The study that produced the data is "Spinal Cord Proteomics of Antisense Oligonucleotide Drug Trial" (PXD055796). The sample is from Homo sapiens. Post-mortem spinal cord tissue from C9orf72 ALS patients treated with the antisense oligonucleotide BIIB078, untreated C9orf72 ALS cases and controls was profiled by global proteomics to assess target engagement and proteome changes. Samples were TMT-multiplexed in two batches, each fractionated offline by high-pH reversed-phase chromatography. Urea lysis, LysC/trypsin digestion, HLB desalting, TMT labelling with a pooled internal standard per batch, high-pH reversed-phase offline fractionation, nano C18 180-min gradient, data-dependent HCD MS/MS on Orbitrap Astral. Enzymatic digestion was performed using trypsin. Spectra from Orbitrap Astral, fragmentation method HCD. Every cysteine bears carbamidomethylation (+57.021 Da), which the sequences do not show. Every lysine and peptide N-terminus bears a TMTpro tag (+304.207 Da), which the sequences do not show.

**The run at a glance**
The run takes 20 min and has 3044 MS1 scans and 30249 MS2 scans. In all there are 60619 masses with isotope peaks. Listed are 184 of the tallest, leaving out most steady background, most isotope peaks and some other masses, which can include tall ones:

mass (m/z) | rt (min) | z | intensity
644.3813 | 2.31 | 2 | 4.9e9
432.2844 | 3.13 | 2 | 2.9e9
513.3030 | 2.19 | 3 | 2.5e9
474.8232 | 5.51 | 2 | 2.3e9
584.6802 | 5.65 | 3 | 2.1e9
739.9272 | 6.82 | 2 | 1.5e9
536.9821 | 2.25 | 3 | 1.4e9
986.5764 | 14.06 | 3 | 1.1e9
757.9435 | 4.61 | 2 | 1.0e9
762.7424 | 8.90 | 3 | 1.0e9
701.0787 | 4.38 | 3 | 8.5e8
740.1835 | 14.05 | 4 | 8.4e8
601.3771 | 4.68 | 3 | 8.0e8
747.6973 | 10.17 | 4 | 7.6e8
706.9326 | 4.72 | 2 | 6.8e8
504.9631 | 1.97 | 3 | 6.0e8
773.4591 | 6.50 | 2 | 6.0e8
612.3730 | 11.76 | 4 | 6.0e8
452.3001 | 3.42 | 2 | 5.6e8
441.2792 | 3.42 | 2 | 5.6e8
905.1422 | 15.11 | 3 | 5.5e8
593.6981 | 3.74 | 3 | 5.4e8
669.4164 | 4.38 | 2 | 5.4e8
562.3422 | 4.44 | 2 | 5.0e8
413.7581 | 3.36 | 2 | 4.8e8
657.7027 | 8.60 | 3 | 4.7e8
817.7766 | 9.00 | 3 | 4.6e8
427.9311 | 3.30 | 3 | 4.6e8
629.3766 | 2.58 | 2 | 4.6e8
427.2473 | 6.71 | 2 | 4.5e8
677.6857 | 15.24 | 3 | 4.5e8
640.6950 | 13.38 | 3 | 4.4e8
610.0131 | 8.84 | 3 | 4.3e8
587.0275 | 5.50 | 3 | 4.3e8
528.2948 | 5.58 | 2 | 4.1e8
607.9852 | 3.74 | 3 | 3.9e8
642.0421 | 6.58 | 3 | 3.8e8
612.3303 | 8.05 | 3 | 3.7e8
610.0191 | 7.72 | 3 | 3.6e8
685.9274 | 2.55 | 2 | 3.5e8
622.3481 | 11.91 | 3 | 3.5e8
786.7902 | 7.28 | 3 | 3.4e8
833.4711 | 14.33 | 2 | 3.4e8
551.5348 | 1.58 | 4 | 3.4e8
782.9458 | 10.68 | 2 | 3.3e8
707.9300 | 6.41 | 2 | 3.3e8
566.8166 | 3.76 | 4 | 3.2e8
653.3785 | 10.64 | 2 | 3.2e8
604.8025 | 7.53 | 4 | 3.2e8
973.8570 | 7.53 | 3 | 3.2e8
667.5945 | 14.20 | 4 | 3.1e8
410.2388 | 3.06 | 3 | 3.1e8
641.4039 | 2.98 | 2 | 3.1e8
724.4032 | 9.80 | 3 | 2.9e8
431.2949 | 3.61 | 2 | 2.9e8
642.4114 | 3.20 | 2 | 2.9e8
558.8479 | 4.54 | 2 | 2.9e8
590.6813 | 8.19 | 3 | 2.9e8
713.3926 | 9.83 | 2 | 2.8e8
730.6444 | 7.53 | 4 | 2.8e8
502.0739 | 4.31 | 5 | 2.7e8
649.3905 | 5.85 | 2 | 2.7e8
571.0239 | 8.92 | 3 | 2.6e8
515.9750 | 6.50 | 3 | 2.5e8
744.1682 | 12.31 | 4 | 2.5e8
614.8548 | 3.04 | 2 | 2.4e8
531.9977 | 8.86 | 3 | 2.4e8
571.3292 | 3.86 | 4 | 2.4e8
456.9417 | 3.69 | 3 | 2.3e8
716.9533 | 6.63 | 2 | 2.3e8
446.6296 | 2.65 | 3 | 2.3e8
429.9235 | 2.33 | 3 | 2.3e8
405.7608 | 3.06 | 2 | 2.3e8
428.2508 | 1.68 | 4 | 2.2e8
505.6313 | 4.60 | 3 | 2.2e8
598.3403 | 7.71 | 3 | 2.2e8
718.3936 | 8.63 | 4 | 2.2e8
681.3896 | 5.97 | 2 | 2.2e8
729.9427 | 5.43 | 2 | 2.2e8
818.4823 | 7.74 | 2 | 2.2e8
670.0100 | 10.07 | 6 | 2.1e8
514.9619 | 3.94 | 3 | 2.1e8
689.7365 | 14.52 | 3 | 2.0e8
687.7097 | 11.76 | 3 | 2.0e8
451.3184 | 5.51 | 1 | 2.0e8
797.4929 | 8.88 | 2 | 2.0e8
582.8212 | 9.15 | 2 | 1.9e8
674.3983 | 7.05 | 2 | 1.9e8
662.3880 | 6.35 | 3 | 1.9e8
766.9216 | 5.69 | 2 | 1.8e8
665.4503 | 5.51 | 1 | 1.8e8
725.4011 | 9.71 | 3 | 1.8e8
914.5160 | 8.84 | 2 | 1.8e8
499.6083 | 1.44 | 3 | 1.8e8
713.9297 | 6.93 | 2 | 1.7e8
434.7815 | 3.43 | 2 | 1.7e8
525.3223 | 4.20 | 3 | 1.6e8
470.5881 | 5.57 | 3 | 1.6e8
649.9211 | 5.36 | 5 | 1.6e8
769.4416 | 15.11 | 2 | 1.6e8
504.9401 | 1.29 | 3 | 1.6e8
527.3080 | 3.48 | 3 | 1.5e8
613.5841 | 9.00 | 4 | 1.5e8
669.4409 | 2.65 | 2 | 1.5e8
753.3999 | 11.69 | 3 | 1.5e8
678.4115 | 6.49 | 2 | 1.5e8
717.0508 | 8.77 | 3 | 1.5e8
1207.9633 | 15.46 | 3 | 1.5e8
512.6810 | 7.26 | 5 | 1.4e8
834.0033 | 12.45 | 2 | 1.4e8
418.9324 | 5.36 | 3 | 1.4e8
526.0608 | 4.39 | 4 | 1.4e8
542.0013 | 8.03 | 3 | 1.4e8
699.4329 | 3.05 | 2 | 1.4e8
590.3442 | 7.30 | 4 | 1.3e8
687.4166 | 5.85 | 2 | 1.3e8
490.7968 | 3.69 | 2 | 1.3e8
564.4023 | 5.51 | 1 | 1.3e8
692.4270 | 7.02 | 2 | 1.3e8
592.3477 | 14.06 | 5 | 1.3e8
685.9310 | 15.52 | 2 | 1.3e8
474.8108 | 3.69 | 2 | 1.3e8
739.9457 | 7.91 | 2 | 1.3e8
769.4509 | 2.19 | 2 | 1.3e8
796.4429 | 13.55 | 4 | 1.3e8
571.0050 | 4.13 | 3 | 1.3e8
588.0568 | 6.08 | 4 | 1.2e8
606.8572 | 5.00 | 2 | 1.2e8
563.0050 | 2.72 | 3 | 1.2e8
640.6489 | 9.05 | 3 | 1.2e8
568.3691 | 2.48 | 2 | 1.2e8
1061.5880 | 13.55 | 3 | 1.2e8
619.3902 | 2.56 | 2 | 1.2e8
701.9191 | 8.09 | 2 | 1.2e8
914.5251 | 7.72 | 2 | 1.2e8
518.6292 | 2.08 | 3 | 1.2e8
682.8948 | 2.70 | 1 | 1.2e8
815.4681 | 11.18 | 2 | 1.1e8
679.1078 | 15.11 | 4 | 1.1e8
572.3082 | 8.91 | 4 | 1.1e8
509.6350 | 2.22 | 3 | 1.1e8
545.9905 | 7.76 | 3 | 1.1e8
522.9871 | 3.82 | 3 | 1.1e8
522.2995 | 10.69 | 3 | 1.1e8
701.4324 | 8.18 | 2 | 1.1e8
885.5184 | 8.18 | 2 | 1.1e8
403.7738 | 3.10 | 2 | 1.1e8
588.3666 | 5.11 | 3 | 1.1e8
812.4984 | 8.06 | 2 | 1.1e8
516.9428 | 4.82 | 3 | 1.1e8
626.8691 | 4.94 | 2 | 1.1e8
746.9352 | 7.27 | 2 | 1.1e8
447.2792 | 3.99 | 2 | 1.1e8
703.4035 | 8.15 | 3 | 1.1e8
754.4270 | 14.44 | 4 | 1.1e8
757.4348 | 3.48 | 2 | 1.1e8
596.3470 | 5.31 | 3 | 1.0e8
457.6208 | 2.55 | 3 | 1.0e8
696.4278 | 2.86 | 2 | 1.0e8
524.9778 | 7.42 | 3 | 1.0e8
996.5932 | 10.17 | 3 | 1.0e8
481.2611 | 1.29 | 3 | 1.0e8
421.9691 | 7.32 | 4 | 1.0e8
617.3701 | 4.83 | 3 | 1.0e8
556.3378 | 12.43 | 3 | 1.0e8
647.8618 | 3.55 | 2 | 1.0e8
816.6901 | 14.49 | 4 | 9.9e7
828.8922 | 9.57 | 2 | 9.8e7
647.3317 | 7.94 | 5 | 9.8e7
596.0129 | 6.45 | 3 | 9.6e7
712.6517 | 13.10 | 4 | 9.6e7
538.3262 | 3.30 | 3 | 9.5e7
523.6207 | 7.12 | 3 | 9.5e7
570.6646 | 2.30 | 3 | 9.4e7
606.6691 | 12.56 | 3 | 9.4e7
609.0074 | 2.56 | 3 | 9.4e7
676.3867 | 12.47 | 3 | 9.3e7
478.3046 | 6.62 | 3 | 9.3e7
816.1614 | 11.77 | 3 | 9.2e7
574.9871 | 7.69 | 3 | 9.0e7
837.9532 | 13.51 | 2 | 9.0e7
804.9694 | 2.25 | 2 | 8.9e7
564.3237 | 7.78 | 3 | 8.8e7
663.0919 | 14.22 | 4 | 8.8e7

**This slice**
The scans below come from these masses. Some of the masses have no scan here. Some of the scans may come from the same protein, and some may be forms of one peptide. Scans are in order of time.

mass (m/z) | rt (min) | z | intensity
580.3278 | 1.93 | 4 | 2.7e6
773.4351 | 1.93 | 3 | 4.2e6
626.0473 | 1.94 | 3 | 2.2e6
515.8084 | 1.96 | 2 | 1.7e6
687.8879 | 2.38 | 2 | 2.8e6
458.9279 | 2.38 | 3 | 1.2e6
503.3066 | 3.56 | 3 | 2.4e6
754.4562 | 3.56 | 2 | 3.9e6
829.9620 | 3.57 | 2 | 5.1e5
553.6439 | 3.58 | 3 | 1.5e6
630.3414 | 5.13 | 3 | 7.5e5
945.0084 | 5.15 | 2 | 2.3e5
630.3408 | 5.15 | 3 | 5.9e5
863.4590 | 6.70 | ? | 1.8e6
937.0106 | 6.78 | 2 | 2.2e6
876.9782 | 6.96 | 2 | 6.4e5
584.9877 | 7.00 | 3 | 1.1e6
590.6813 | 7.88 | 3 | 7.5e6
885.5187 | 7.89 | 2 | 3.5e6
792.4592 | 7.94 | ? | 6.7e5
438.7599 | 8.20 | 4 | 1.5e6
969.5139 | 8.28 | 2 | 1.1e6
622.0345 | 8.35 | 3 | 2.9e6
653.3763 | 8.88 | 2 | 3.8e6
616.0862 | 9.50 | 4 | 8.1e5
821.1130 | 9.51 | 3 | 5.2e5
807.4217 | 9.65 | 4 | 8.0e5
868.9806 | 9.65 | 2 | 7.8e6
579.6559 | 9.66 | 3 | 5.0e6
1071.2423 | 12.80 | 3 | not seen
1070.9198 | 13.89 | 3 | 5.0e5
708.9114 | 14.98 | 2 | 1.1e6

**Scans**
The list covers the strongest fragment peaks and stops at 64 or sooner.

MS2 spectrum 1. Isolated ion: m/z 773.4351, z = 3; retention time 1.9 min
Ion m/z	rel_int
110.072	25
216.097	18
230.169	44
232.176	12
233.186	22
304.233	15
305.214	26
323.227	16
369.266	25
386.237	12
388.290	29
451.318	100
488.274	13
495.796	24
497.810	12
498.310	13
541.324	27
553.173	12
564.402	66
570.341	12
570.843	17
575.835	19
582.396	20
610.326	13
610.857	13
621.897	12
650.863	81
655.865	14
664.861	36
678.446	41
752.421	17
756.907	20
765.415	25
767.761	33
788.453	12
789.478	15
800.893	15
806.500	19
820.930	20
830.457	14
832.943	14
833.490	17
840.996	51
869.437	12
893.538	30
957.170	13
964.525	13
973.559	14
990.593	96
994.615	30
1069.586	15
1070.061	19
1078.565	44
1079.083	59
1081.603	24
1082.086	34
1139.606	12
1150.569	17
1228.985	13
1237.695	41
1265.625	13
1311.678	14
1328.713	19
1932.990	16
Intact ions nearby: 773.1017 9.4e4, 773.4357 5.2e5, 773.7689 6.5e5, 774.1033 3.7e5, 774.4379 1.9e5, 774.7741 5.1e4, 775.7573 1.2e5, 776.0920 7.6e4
Possible sequences:
* KQESSCPSQNLK (near certain)
Protein: DCC-interacting protein 13-beta (APPL2, Q8NEU8)
Ion assignments: {"int(SQ)": 216.097, "intact tag": 305.214, "b1++": 369.266, "y1+": 451.318, "y6++": 495.796, "b3++": 497.810, "b3++ M+1": 498.310, "b4++": 541.324, "y2+": 564.402, "b5-H2O++": 575.835, "y8-H2O++": 610.326, "b6-H2O++": 655.865, "b6++": 664.861, "y3+": 678.446, "b8++": 756.907, "p-NH3+++": 767.761, "y4-NH3+": 789.478, "y4+": 806.500, "b9++": 820.930, "b10-NH3++": 869.437, "y5+": 893.538, "y6-NH3+": 973.559, "y6+": 990.593, "b3+": 994.615, "b6-NH3+": 1311.678, "b6+": 1328.713}

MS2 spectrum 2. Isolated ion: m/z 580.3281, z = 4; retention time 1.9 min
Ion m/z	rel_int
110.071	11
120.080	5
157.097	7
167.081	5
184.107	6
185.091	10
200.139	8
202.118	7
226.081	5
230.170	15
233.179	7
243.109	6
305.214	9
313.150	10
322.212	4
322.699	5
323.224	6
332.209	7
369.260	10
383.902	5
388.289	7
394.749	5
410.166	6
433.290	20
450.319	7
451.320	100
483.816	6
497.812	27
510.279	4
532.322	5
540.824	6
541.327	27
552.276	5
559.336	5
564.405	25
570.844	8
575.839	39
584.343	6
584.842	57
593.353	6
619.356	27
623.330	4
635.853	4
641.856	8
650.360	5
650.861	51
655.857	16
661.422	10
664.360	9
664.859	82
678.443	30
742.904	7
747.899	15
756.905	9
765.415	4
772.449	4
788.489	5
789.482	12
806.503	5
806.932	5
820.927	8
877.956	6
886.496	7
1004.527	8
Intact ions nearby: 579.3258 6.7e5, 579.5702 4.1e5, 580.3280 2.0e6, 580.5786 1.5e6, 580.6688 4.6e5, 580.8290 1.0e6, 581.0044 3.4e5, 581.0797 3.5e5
Same neutral mass as scan 1, in a different charge state and at about the same time. Recurring here: that scan's b4++, b6++, b8++, b9++, y1+, y2+, y3+ and y4+.
Possible sequences:
* KQESSCPSQNLK (near certain)
Protein: DCC-interacting protein 13-beta (APPL2, Q8NEU8)
Ion assignments: {"int(PS-CO)": 157.097, "int(PS-H2O)": 167.081, "int(PS)": 185.091, "int(QN)": 243.109, "intact tag": 305.214, "int(PSQ)": 313.150, "b1++": 369.260, "b2++": 433.290, "y1+": 451.320, "b3++": 497.812, "b4-H2O++": 532.322, "b4++": 541.327, "y2+": 564.405, "b5-H2O++": 575.839, "b5++": 584.842, "b6-H2O++": 655.857, "y3-NH3+": 661.422, "b6++": 664.859, "y3+": 678.443, "b8-H2O++": 747.899, "b8++": 756.905, "y4-H2O+": 788.489, "y4-NH3+": 789.482, "y4+": 806.503, "b9++": 820.927, "b10++": 877.956}

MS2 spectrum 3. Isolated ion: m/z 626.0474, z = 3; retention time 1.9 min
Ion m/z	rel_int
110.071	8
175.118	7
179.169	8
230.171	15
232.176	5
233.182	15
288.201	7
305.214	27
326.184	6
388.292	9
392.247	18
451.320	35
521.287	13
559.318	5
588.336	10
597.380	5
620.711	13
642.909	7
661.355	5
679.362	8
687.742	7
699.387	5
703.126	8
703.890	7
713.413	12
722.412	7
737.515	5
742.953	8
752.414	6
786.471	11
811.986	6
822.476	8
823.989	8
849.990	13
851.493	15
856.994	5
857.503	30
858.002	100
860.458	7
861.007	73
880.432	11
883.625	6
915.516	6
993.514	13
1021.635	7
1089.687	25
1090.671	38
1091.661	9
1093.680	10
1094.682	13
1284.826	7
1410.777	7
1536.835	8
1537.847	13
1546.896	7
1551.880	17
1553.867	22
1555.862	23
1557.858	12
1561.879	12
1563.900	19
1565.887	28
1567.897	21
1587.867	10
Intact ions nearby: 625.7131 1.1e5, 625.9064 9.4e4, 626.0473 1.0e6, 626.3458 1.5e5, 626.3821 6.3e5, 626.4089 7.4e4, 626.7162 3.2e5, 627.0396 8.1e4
Possible sequences:
* SEASSNLKK (near certain)
Protein: Inverted formin-2 (INF2, Q27J81)
Ion assignments: {"intact tag": 305.214, "b1+": 392.247, "y1+": 451.320, "b2+": 521.287, "y6++": 642.909, "b4-H2O+": 661.355, "b4+": 679.362, "b8++": 713.413, "y8++": 742.953, "b6+": 880.432, "y2+": 883.625, "b7+": 993.514, "y6+": 1284.826}

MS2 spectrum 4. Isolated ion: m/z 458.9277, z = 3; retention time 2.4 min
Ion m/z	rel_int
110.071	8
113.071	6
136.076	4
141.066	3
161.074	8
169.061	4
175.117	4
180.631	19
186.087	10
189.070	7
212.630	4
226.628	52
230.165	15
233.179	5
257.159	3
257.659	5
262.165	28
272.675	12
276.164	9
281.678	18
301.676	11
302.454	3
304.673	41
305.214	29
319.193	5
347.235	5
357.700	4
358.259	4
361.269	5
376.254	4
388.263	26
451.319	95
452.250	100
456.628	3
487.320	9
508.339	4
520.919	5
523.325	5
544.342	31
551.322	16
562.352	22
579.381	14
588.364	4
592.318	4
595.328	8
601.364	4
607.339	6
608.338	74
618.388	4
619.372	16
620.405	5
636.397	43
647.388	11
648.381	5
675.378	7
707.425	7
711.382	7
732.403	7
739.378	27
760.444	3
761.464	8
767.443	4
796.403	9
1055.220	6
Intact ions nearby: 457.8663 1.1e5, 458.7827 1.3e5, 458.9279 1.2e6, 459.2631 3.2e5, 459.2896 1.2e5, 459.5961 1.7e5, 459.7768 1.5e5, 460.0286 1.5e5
Possible sequences:
* M(ox)VGMGQK (near certain)
Protein: Actin, cytoplasmic 2 (ACTG1, P63261) (or a close relative)
Ion assignments: {"int(GM-CO)": 161.074, "int(GQ)": 186.087, "int(GM)": 189.070, "y2-NH3++": 281.678, "intact tag": 305.214, "y1+": 451.319, "b1+": 452.250, "b2-CH4SO+": 487.320, "a2+": 523.325, "b3-CH4SO+": 544.342, "b2+": 551.322, "y2-NH3+": 562.352, "y2+": 579.381, "b3+": 608.338, "y3-H2O+": 618.388, "y3-NH3+": 619.372, "y3+": 636.397, "b4-CH4SO+": 675.378, "a4+": 711.382, "b5-CH4SO+": 732.403, "b4+": 739.378, "y4+": 767.443, "b5+": 796.403}

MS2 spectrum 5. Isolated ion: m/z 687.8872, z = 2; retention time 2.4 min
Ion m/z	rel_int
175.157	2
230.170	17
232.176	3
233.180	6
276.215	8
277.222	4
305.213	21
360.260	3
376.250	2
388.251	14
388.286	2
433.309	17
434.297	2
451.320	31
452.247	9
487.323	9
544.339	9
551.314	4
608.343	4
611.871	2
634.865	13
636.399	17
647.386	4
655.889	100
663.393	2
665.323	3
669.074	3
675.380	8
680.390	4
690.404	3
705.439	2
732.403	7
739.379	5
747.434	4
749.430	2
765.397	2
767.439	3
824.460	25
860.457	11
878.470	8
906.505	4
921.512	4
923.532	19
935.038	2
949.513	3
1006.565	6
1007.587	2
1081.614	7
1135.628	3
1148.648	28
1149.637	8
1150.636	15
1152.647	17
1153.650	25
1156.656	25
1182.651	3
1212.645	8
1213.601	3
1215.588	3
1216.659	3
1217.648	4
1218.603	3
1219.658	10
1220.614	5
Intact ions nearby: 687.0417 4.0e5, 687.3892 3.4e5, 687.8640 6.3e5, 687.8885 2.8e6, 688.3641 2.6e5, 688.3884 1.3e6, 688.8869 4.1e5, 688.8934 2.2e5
The same neutral mass as scan 4, in a different charge state and at about the same time. Shared peaks include that scan's b1+, b2+, b3+, b4+, y1+, y3+ and y4+.
Possible sequences:
* M(ox)VGMGQK (near certain)
Protein: Actin, cytoplasmic 2 (ACTG1, P63261) (or a close relative)
Ion assignments: {"intact tag": 305.213, "y1-H2O+": 433.309, "y1-NH3+": 434.297, "y1+": 451.320, "b1+": 452.247, "b3-CH4SO+": 544.339, "b2+": 551.314, "b3+": 608.343, "y3+": 636.399, "p-CH4SO++": 655.889, "b4-CH4SO+": 675.380, "b5-CH4SO+": 732.403, "b4+": 739.379, "y4-H2O+": 749.430, "y4+": 767.439, "y5+": 824.460, "b6-CH4SO+": 860.457, "y6-NH3+": 906.505, "y6+": 923.532}

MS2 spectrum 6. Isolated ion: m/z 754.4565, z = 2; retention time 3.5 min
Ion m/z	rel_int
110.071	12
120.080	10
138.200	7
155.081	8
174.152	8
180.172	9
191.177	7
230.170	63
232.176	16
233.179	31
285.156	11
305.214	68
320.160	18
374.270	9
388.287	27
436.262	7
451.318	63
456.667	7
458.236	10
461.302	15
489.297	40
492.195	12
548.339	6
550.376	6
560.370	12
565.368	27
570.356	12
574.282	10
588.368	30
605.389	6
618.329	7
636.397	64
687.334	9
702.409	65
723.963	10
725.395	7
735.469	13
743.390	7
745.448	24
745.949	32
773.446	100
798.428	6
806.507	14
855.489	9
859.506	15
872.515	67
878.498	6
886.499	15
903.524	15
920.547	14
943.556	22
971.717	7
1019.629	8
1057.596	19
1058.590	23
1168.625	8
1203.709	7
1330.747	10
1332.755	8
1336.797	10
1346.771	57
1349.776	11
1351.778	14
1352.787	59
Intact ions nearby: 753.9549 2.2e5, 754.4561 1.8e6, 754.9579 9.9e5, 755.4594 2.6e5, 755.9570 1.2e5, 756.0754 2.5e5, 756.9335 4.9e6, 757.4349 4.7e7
Possible sequences:
* PSVNAVANK (near certain)
Protein: Myotubularin (MTM1, Q13496) (or a close relative)
Ion assignments: {"int(VNA)": 285.156, "intact tag": 305.214, "a1+": 374.270, "y1+": 451.318, "a2+": 461.302, "b2+": 489.297, "y2-NH3+": 548.339, "a3+": 560.370, "y2+": 565.368, "b3-H2O+": 570.356, "b3+": 588.368, "y3+": 636.397, "b4+": 702.409, "y4+": 735.469, "p-H2O++": 745.448, "p-NH3++": 745.949, "b5+": 773.446, "y5+": 806.507, "b6-NH3+": 855.489, "b6+": 872.515, "y6-NH3+": 903.524, "y6+": 920.547, "b7+": 943.556, "y7+": 1019.629, "b8+": 1057.596, "b8+ M+1": 1058.590}

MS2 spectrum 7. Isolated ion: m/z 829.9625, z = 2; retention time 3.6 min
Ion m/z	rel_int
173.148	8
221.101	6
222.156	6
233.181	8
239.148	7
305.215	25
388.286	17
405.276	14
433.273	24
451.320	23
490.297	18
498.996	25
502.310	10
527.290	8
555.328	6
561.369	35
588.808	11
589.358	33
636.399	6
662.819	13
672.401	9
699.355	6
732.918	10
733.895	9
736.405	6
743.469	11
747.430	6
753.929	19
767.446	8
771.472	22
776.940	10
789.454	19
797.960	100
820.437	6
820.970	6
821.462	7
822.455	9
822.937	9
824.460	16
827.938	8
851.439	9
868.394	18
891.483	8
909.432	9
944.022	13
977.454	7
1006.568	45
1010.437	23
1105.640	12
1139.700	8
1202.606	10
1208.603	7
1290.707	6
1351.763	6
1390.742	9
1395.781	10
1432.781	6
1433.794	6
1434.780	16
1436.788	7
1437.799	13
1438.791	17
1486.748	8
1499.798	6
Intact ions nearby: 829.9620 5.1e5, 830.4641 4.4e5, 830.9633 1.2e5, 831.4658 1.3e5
Against scan 4, the neutral mass is about 284.15 Da heavier. Shared peaks include that scan's y1+, y3+ and y4+. Shifted by that mass: that scan's b1+ to 736.405 (b4+ here).
Possible sequences:
* QGVM(ox)VGMGQK (near certain)
Protein: Actin, cytoplasmic 2 (ACTG1, P63261) (or a close relative)
Ion assignments: {"intact tag": 305.215, "a1+": 405.276, "b1+": 433.273, "y1+": 451.320, "b2+": 490.297, "a3+": 561.369, "b3+": 589.358, "y3+": 636.399, "b4-CH4SO+": 672.401, "b4+": 736.405, "y4+": 767.446, "b5-CH4SO+": 771.472, "p-CH4SO++": 797.960, "p-H2O++": 820.970, "p-NH3++": 821.462, "y5+": 824.460, "y7-CH4SO+": 1006.568, "y8-CH4SO+": 1105.640, "b9+": 1208.603}

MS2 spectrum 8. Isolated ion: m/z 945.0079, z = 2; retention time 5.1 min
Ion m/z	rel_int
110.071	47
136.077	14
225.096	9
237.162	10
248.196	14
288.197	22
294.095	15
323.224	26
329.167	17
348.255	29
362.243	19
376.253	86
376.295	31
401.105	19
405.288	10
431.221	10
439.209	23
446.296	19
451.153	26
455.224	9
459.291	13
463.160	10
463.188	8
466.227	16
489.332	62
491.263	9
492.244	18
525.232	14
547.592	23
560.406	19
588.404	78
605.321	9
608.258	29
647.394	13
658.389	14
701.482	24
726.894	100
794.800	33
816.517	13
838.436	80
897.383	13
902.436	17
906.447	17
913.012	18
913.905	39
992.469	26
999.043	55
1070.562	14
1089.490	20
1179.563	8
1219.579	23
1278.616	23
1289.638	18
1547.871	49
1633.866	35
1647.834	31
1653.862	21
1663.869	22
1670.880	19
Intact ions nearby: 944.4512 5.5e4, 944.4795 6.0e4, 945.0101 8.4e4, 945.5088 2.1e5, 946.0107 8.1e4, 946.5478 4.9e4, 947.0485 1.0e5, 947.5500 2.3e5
Possible sequences:
* ALVIDNGSGM(ox)CK (near certain)
Protein: Actin, cytoplasmic 2 (ACTG1, P63261)
Ion assignments: {"a1+": 348.255, "b1+": 376.253, "b2+": 489.332, "a3+": 560.406, "b3+": 588.404, "b4+": 701.482, "b5+": 816.517, "y5-CH4SO+": 838.436, "y5+": 902.436, "p-CH4SO++": 913.012}

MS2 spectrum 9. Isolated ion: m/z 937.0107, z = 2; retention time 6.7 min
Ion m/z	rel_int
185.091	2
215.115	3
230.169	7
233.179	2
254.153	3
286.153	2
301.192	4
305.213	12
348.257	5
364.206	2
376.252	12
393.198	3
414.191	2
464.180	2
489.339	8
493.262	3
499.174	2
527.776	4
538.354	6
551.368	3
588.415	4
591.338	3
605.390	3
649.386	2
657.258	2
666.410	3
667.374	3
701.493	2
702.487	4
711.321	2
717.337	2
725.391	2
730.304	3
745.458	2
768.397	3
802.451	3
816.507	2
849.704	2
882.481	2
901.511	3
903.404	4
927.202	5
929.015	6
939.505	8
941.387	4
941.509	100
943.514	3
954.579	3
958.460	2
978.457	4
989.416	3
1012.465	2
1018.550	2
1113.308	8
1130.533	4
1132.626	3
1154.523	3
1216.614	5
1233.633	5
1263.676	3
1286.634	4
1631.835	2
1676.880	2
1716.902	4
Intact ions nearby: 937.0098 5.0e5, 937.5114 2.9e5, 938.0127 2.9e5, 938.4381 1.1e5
Possible sequences:
* ALVIDNGSGMCK (toss-up)
Protein: Actin, cytoplasmic 2 (ACTG1, P63261), if the peptide is right
Ion assignments: {"a1+": 348.257, "b1+": 376.252, "b2+": 489.339, "b3+": 588.415, "b4+": 701.493, "b5+": 816.507, "y8-H2O+": 1154.523}

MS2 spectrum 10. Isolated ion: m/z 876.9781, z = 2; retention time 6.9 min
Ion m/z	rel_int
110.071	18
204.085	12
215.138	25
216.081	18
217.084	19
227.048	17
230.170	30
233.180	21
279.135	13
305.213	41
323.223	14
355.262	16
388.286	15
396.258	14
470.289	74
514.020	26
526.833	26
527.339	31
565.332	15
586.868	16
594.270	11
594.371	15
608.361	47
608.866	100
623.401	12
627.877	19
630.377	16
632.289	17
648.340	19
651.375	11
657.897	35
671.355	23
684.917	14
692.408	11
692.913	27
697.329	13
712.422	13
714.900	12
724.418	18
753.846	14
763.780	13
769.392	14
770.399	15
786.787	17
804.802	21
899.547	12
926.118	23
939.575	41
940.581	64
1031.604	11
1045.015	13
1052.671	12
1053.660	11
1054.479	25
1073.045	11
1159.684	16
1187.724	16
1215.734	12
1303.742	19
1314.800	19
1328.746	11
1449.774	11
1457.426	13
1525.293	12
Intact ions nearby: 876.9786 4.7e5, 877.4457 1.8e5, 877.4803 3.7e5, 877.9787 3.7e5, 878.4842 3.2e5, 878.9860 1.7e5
Possible sequences:
* KSDIYVCM(ox)I (near certain)
Protein: Rab GDP dissociation inhibitor beta (GDI2, P50395) (or a close relative)
Ion assignments: {"y2-CH4SO+": 215.138, "y2+": 279.135, "intact tag": 305.213, "b4++": 526.833, "b4++ M+1": 527.339, "b5++": 608.361, "b6++": 657.897, "b3+": 939.575, "b4+": 1052.671, "a5+": 1187.724, "b5+": 1215.734, "b6+": 1314.800}

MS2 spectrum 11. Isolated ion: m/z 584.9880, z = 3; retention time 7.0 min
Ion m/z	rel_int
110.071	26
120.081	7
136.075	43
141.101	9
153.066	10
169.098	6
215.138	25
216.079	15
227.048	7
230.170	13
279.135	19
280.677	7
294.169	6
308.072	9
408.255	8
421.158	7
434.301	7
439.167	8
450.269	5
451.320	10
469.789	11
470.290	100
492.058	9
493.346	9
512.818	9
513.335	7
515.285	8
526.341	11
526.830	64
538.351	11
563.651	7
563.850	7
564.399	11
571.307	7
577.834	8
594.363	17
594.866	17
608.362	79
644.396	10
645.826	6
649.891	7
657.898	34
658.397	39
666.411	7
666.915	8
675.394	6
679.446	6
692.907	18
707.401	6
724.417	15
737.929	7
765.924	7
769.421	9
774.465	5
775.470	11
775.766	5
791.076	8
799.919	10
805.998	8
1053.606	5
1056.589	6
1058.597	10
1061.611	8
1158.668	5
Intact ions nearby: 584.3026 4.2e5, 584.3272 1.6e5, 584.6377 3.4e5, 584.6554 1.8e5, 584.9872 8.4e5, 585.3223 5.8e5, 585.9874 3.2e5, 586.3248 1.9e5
Same neutral mass as scan 10, at another charge and at about the same time. The peaks in common include that scan's b4++, b5++, b6++ and y2+.
Possible sequences:
* KSDIYVCM(ox)I (near certain)
Protein: Rab GDP dissociation inhibitor beta (GDI2, P50395) (or a close relative)
Ion assignments: {"immonium Y": 136.075, "y2-CH4SO+": 215.138, "y2+": 279.135, "y3-H2O+": 421.158, "y3+": 439.167, "b3++": 470.290, "b4++": 526.830, "p-CH4SO+++": 563.651, "b5++": 608.362, "b6++": 657.898, "b6++ M+1": 658.397}

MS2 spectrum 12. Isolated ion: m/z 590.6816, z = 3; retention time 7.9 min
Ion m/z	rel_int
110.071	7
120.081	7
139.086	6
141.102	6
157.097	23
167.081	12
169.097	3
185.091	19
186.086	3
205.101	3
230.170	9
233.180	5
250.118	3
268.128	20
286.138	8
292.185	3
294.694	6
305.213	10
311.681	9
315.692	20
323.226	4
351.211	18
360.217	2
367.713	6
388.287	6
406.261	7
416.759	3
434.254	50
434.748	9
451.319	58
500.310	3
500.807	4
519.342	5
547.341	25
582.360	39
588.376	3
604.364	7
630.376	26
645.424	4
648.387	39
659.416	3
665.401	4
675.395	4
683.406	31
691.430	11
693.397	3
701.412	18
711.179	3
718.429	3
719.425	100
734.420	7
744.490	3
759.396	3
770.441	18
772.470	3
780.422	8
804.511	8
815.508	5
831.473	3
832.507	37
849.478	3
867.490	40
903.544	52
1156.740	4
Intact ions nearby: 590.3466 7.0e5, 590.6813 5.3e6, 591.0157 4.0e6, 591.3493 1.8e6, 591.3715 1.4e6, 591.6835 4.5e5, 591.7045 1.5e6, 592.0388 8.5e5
Possible sequences:
* EITALAPSTMK (near certain)
Protein: Actin, cytoplasmic 2 (ACTG1, P63261) (or a close relative)
Ion assignments: {"int(AP-CO)": 141.102, "int(PS-CO)": 157.097, "int(PS-H2O)": 167.081, "int(AP)": 169.097, "int(PS)": 185.091, "int(PST-H2O)": 268.128, "int(PST)": 286.138, "intact tag": 305.213, "a1+": 406.261, "b1+": 434.254, "y1+": 451.319, "a2+": 519.342, "b2+": 547.341, "y2+": 582.360, "b3-H2O+": 630.376, "b3+": 648.387, "y3-H2O+": 665.401, "y3+": 683.406, "a4+": 691.430, "b4-H2O+": 701.412, "b4+": 719.425, "y4+": 770.441, "a5+": 804.511, "b5+": 832.507, "y5-H2O+": 849.478, "y5+": 867.490, "b6+": 903.544}

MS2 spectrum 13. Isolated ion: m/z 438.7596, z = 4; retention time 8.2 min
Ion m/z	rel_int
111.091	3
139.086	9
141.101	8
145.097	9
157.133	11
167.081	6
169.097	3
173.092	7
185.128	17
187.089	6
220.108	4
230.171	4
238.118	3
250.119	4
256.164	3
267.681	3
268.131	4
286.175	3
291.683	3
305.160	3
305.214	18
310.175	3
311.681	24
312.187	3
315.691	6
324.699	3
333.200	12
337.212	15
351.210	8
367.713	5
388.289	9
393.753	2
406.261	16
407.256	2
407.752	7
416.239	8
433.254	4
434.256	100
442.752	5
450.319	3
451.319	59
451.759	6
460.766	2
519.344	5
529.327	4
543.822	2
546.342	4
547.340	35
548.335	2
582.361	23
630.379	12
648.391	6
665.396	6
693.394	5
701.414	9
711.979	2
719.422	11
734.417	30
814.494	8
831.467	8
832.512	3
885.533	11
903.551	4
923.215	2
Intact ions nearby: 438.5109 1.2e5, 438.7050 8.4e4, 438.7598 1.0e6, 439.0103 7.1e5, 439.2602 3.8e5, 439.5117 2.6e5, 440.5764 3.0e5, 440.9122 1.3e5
Possible sequences: unidentified

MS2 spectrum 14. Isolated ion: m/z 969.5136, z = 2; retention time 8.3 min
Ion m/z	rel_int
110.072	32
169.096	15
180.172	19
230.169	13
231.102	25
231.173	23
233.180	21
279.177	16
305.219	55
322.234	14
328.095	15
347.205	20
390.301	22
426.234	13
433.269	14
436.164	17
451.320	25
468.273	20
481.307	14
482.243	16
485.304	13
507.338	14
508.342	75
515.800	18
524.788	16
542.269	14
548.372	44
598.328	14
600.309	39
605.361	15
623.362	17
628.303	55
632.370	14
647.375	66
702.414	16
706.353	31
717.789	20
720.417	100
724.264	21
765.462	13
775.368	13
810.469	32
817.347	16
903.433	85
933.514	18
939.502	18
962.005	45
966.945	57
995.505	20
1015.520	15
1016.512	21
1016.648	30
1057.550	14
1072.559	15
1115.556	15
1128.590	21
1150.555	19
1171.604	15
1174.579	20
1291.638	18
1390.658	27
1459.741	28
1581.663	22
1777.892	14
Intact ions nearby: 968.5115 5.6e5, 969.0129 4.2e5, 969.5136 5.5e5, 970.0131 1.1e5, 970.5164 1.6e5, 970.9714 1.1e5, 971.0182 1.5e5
Possible sequences:
* YCFQITTPN(deam)GK (near certain)
Protein: DCC-interacting protein 13-beta (APPL2, Q8NEU8)
Ion assignments: {"int(CFQ)": 436.164, "y1+": 451.320, "b1+": 468.273, "y2+": 508.342, "a2+": 600.309, "y3+": 623.362, "b2+": 628.303, "y4+": 720.417, "b3+": 775.368, "b4+": 903.433, "b5+": 1016.512}

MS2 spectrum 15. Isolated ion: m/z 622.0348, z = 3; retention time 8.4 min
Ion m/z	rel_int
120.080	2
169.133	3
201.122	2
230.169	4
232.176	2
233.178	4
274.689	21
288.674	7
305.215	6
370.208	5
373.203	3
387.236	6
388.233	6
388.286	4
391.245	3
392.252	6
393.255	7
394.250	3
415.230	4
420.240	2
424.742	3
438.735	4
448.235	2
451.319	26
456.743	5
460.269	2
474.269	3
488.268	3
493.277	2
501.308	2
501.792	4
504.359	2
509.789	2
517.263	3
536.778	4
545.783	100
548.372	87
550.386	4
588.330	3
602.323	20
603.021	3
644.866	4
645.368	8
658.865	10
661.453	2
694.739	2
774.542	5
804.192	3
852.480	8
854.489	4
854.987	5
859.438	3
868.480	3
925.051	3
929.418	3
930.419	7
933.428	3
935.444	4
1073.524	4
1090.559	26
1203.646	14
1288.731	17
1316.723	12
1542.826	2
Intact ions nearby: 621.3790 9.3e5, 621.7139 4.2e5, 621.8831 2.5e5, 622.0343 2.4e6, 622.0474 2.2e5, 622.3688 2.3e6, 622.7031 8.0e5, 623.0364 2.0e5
Possible sequences:
* RDWNVDLIPK (near certain)
Protein: Rab GDP dissociation inhibitor beta (GDI2, P50395) (or a close relative)
Ion assignments: {"y2++": 274.689, "b2++": 288.674, "intact tag": 305.215, "b3-NH3++": 373.203, "b4++": 438.735, "y1+": 451.319, "b5++": 488.268, "b6-H2O++": 536.778, "b6++": 545.783, "y2+": 548.372, "b7++": 602.323, "b8++": 658.865, "y3+": 661.453, "y4+": 774.542, "b4-NH3+": 859.438, "b6-NH3+": 1073.524, "b6+": 1090.559, "b7+": 1203.646, "a8+": 1288.731, "b8+": 1316.723}

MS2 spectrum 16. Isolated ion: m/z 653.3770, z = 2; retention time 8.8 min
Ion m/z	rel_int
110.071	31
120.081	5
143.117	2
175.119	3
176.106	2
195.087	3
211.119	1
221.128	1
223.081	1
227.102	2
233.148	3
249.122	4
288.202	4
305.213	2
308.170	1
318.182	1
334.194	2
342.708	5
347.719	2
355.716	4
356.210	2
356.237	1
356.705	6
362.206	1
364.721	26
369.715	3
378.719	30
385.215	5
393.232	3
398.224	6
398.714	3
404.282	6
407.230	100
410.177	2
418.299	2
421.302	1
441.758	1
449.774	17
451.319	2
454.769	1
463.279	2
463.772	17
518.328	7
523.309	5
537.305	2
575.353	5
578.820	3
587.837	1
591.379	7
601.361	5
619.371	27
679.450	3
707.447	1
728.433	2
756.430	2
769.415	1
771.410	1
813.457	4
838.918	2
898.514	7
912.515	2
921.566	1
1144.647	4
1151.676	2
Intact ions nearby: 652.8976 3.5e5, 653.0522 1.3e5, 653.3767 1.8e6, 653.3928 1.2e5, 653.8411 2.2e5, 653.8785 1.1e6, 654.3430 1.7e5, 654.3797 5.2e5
Possible sequences:
* VNTHGIFTI (near certain)
Protein: Heat shock protein 105 kDa (HSPH1, Q92598)
Ion assignments: {"immonium H": 110.071, "immonium F": 120.081, "int(HG)": 195.087, "int(FT-CO)": 221.128, "y2+": 233.148, "int(FT)": 249.122, "intact tag": 305.213, "int(HGI)": 308.170, "int(GIF)": 318.182, "y3-H2O+": 362.206, "b4-H2O++": 369.715, "b4++": 378.719, "b5-H2O++": 398.224, "b5-NH3++": 398.714, "b1+": 404.282, "b5++": 407.230, "int(NTHG)": 410.177, "b6-H2O++": 454.769, "b6++": 463.772, "b2+": 518.328, "b7++": 537.305, "b8-H2O++": 578.820, "a3+": 591.379, "b3-H2O+": 601.361, "b3+": 619.371, "a4+": 728.433, "b4+": 756.430, "b5+": 813.457}

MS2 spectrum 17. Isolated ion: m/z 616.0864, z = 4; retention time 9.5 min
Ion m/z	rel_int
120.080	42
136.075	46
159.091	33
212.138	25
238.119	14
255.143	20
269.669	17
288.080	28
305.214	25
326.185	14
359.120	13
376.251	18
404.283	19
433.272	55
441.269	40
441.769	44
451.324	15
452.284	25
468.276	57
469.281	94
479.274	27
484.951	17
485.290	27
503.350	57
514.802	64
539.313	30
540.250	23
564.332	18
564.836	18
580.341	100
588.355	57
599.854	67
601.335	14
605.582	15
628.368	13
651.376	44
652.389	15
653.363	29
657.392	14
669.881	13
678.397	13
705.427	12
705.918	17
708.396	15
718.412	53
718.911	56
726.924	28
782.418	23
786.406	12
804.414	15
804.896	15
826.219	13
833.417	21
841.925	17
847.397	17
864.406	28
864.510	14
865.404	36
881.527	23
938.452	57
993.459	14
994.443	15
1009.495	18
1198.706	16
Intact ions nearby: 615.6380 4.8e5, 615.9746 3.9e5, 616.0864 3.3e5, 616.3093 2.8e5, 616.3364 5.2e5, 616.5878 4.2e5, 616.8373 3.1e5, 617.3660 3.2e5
Possible sequences:
* AGFAGDDAPRAVFPSIVGRPR selected as M+1 (very likely)
Protein: Actin, cytoplasmic 2 (ACTG1, P63261) (or a close relative)
Ion assignments: {"immonium F": 120.080, "y2-NH3+": 255.143, "int(GDD)": 288.080, "intact tag": 305.214, "int(AGDD)": 359.120, "b1+": 376.251, "b2+": 433.272, "y8++": 441.269, "y8++ M+1": 441.769, "y4+": 485.290, "y9++": 514.802, "y10++": 564.332, "y10++ M+1": 564.836, "b3+": 580.341, "y11++": 599.854, "b4+": 651.376, "b5+": 708.396, "y8-NH3+": 864.510, "y8+": 881.527, "b7+": 938.452, "b8+": 1009.495, "y11+": 1198.706}

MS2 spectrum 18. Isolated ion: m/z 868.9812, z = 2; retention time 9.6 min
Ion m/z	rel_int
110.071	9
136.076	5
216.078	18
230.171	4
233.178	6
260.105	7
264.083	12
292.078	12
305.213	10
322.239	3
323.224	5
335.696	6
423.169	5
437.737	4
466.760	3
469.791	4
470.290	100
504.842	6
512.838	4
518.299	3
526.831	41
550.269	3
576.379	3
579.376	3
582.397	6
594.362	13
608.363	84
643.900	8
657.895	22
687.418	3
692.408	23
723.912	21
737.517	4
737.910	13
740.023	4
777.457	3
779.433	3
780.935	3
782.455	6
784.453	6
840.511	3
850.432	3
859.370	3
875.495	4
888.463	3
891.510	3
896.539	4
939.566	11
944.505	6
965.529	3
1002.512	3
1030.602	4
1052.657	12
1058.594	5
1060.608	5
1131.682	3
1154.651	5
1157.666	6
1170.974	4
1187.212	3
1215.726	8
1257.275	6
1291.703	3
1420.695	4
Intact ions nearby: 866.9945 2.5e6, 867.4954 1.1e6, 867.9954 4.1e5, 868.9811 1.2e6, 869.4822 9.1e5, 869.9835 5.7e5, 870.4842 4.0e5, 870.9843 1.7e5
Relative to scan 10, this peptide measures about 15.99 Da lighter. Shared peaks include scan 10's b3+, b4+, b4++, b5+, b5++ and b6++.
Possible sequences:
* KSDIYVCMI (near certain)
Protein: Rab GDP dissociation inhibitor beta (GDI2, P50395) (or a close relative)
Ion assignments: {"immonium Y": 136.076, "intact tag": 305.213, "y3+": 423.169, "b4++": 526.831, "b5++": 608.363, "b6++": 657.895, "b1+": 737.517, "b7++": 737.910, "b3+": 939.566, "b4+": 1052.657, "b5+": 1215.726}

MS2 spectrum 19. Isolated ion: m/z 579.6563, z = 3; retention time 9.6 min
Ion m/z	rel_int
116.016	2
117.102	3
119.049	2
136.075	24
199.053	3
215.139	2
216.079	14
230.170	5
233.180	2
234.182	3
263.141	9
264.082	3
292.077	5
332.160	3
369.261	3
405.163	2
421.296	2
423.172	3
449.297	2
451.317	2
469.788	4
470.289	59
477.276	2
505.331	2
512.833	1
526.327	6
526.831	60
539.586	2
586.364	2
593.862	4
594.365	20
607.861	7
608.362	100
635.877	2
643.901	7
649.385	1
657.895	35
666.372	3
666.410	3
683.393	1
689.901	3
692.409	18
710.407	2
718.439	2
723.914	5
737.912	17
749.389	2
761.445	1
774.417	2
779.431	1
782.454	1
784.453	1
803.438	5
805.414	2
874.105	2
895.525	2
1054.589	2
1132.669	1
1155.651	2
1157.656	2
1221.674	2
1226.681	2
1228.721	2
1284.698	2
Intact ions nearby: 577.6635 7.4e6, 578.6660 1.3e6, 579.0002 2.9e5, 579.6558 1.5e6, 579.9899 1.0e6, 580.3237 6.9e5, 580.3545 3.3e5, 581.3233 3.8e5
Same neutral mass as scan 18, at another charge and at about the same time. The peaks in common include scan 18's b4++, b5++, b6++, b7++ and y3+.
Possible sequences:
* KSDIYVCMI (near certain)
Protein: Rab GDP dissociation inhibitor beta (GDI2, P50395) (or a close relative)
Ion assignments: {"immonium Y": 136.075, "y2+": 263.141, "int(CM-CO)": 264.082, "int(CM)": 292.077, "b1++": 369.261, "y3-H2O+": 405.163, "y3+": 423.172, "b3++": 470.289, "b4++": 526.831, "b5++": 608.362, "b6-NH3++": 649.385, "b6++": 657.895, "b7++": 737.912, "b8++": 803.438}

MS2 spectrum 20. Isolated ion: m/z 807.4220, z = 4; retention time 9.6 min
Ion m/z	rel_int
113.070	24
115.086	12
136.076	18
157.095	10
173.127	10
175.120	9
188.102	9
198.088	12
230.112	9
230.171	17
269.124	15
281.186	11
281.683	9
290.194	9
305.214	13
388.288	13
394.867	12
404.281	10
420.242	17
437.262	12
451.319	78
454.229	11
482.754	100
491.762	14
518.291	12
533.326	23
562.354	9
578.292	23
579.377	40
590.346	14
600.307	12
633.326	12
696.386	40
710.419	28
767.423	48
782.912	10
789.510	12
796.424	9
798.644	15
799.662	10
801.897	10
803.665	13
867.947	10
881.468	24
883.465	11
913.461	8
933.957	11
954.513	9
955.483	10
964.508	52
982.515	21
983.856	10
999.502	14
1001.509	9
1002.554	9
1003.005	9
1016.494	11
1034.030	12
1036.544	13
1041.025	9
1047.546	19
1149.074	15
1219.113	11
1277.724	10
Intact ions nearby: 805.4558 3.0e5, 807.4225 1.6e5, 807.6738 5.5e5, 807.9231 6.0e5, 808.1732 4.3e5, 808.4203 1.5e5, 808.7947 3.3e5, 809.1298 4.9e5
Possible sequences:
* DLYANTVLSGGTTM(ox)YPGIADRMQK (very likely)
Protein: Actin, cytoplasmic 2 (ACTG1, P63261) (or a close relative)
Ion assignments: {"immonium Y": 136.076, "y2-NH3++": 281.683, "y2++": 290.194, "intact tag": 305.214, "b1+": 420.242, "y1+": 451.319, "int(PGIAD)": 454.229, "b2+": 533.326, "y2-NH3+": 562.354, "y2+": 579.377, "b3+": 696.386, "y3+": 710.419, "b4+": 767.423, "b5+": 881.468, "b6-H2O+": 964.508, "b6+": 982.515}

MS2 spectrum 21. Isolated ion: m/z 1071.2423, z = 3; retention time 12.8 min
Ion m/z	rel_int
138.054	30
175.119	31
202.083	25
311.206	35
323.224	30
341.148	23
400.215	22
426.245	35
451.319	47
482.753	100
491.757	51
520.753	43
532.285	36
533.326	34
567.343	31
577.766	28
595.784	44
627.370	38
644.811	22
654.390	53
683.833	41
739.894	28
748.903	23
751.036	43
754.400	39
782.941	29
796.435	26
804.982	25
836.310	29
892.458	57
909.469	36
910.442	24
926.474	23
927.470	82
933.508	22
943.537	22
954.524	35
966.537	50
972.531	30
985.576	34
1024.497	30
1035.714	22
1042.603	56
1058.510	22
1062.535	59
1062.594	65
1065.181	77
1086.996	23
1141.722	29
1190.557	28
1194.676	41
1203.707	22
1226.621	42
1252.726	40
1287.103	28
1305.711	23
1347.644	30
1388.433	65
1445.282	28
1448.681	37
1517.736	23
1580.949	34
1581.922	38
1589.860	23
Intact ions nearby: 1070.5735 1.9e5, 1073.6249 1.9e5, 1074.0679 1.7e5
Possible sequences:
* DLYANTVLSGGTTMYPGIADRMQK selected as M+1 (toss-up)
Protein: Actin, cytoplasmic 2 (ACTG1, P63261) (or a close relative), if the peptide is right
Ion assignments: {"y1+": 451.319, "b2+": 533.326, "b8+": 1194.676}

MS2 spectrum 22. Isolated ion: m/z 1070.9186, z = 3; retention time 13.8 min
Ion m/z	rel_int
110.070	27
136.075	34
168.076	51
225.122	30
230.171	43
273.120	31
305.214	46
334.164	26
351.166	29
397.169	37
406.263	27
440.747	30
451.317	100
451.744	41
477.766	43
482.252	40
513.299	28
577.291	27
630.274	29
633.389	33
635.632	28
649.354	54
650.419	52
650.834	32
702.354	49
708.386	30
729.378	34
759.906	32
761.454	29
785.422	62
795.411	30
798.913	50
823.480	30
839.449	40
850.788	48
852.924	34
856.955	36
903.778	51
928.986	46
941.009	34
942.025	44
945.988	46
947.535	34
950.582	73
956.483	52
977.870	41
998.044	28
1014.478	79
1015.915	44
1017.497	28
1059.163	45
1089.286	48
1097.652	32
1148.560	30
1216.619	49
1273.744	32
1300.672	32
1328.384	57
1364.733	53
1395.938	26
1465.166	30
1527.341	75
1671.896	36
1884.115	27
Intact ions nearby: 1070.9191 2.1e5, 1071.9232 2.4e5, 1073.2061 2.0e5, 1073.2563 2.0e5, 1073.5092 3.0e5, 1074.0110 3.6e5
Possible sequences:
* SSGTASSVAFTPLQGLEIVNPQAAEK (toss-up)
Protein: U4/U6 small nuclear ribonucleoprotein Prp31 (PRPF31, Q8WWY3), if the peptide is right
Ion assignments: {"intact tag": 305.214, "y1+": 451.317, "y3-H2O+": 633.389, "b5+": 708.386, "b6+": 795.411, "y6+": 947.535, "y16-NH3++": 998.044, "y9+": 1273.744, "b11+": 1300.672}

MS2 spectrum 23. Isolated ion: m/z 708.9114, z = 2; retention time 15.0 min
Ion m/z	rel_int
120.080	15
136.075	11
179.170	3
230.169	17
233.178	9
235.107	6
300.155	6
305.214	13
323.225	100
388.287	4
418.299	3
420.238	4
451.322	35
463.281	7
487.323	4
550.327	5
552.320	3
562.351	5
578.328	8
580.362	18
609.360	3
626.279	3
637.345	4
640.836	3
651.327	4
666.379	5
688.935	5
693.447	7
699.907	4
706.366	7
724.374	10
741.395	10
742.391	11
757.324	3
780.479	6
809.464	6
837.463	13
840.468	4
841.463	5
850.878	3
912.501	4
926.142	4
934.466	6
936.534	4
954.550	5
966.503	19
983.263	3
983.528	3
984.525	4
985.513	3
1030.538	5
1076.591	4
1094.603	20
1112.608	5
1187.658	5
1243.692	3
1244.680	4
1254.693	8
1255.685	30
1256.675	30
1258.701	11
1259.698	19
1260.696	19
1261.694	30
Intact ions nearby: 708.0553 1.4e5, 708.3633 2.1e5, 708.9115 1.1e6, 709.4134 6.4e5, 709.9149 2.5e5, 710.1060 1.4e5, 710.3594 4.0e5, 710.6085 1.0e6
Possible sequences:
* ASSSSLEK (near certain)
Protein: Actin, cytoplasmic 2 (ACTG1, P63261) (or a close relative)
Ion assignments: {"intact tag": 305.214, "y1+": 451.322, "b2+": 463.281, "y2-H2O+": 562.351, "y2+": 580.362, "b4+": 637.345, "y3+": 693.447, "p-H2O++": 699.907, "b5-H2O+": 706.366, "b5+": 724.374, "y4+": 780.479, "a6+": 809.464, "b6+": 837.463, "y6-H2O+": 936.534, "y6+": 954.550, "b7+": 966.503}

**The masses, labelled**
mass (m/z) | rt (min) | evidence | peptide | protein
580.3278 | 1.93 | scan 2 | KQESSCPSQNLK | APPL2
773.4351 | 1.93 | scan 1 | KQESSCPSQNLK | APPL2
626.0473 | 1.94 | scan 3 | SEASSNLKK | INF2
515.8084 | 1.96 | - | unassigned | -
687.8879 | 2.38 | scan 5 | M(ox)VGMGQK | ACTG1 (or a close relative)
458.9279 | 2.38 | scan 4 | M(ox)VGMGQK | ACTG1 (or a close relative)
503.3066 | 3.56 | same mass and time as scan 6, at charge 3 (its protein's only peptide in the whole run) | PSVNAVANK | MTM1 (or a close relative) (rests on one peptide)
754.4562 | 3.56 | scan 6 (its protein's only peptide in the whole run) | PSVNAVANK | MTM1 (or a close relative) (rests on one peptide)
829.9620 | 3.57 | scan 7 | QGVM(ox)VGMGQK | ACTG1 (or a close relative)
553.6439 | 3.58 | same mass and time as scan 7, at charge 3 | QGVM(ox)VGMGQK | ACTG1 (or a close relative)
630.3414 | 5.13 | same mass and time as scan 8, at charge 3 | ALVIDNGSGM(ox)CK | ACTG1
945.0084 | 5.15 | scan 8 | ALVIDNGSGM(ox)CK | ACTG1
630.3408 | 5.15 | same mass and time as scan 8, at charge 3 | ALVIDNGSGM(ox)CK | ACTG1
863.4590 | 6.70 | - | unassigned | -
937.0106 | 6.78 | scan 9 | ALVIDNGSGMCK (only a guess) | ACTG1, if the peptide is right
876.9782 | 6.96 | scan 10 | KSDIYVCM(ox)I | GDI2 (or a close relative)
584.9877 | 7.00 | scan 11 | KSDIYVCM(ox)I | GDI2 (or a close relative)
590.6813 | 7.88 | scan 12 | EITALAPSTMK | ACTG1 (or a close relative)
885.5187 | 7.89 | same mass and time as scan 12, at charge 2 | EITALAPSTMK | ACTG1 (or a close relative)
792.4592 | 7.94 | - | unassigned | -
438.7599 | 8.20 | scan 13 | unassigned | -
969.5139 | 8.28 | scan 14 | YCFQITTPN(deam)GK | APPL2
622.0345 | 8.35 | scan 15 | RDWNVDLIPK | GDI2 (or a close relative)
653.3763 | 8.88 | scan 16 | VNTHGIFTI | HSPH1
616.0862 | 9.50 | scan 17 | AGFAGDDAPRAVFPSIVGRPR selected as M+1 | ACTG1 (or a close relative)
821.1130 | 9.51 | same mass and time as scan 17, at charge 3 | AGFAGDDAPRAVFPSIVGRPR selected as M+1 | ACTG1 (or a close relative)
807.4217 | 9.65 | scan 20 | DLYANTVLSGGTTM(ox)YPGIADRMQK | ACTG1 (or a close relative)
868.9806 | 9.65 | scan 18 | KSDIYVCMI | GDI2 (or a close relative)
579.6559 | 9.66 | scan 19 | KSDIYVCMI | GDI2 (or a close relative)
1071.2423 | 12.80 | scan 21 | DLYANTVLSGGTTMYPGIADRMQK selected as M+1 (uncertain) | ACTG1 (or a close relative), if the peptide is right
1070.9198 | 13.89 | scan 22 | SSGTASSVAFTPLQGLEIVNPQAAEK (uncertain) | PRPF31, if the peptide is right
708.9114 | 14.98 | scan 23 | ASSSSLEK | ACTG1 (or a close relative)

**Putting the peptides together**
- Scans 1, 2 and 14: 2 peptides of DCC-interacting protein 13-beta (APPL2, Q8NEU8). These scans cover residues 340-350 and 407-418 of its 664 residues.
- Scans 4, 5, 7, 8, 12, 17, 20 and 23: 7 peptides of Actin, cytoplasmic 2 (ACTG1, P63261). These scans cover residues 7-39, 41-50, 231-238 and 292-326 of its 375 residues. 6 of the peptides could also come from a close relative. Scans 9 and 21 may belong here too.
- Scans 10, 11, 15, 18 and 19: 2 peptides of Rab GDP dissociation inhibitor beta (GDI2, P50395). These scans cover residues 70-79 and 329-337 of its 445 residues. Each could also come from a close relative.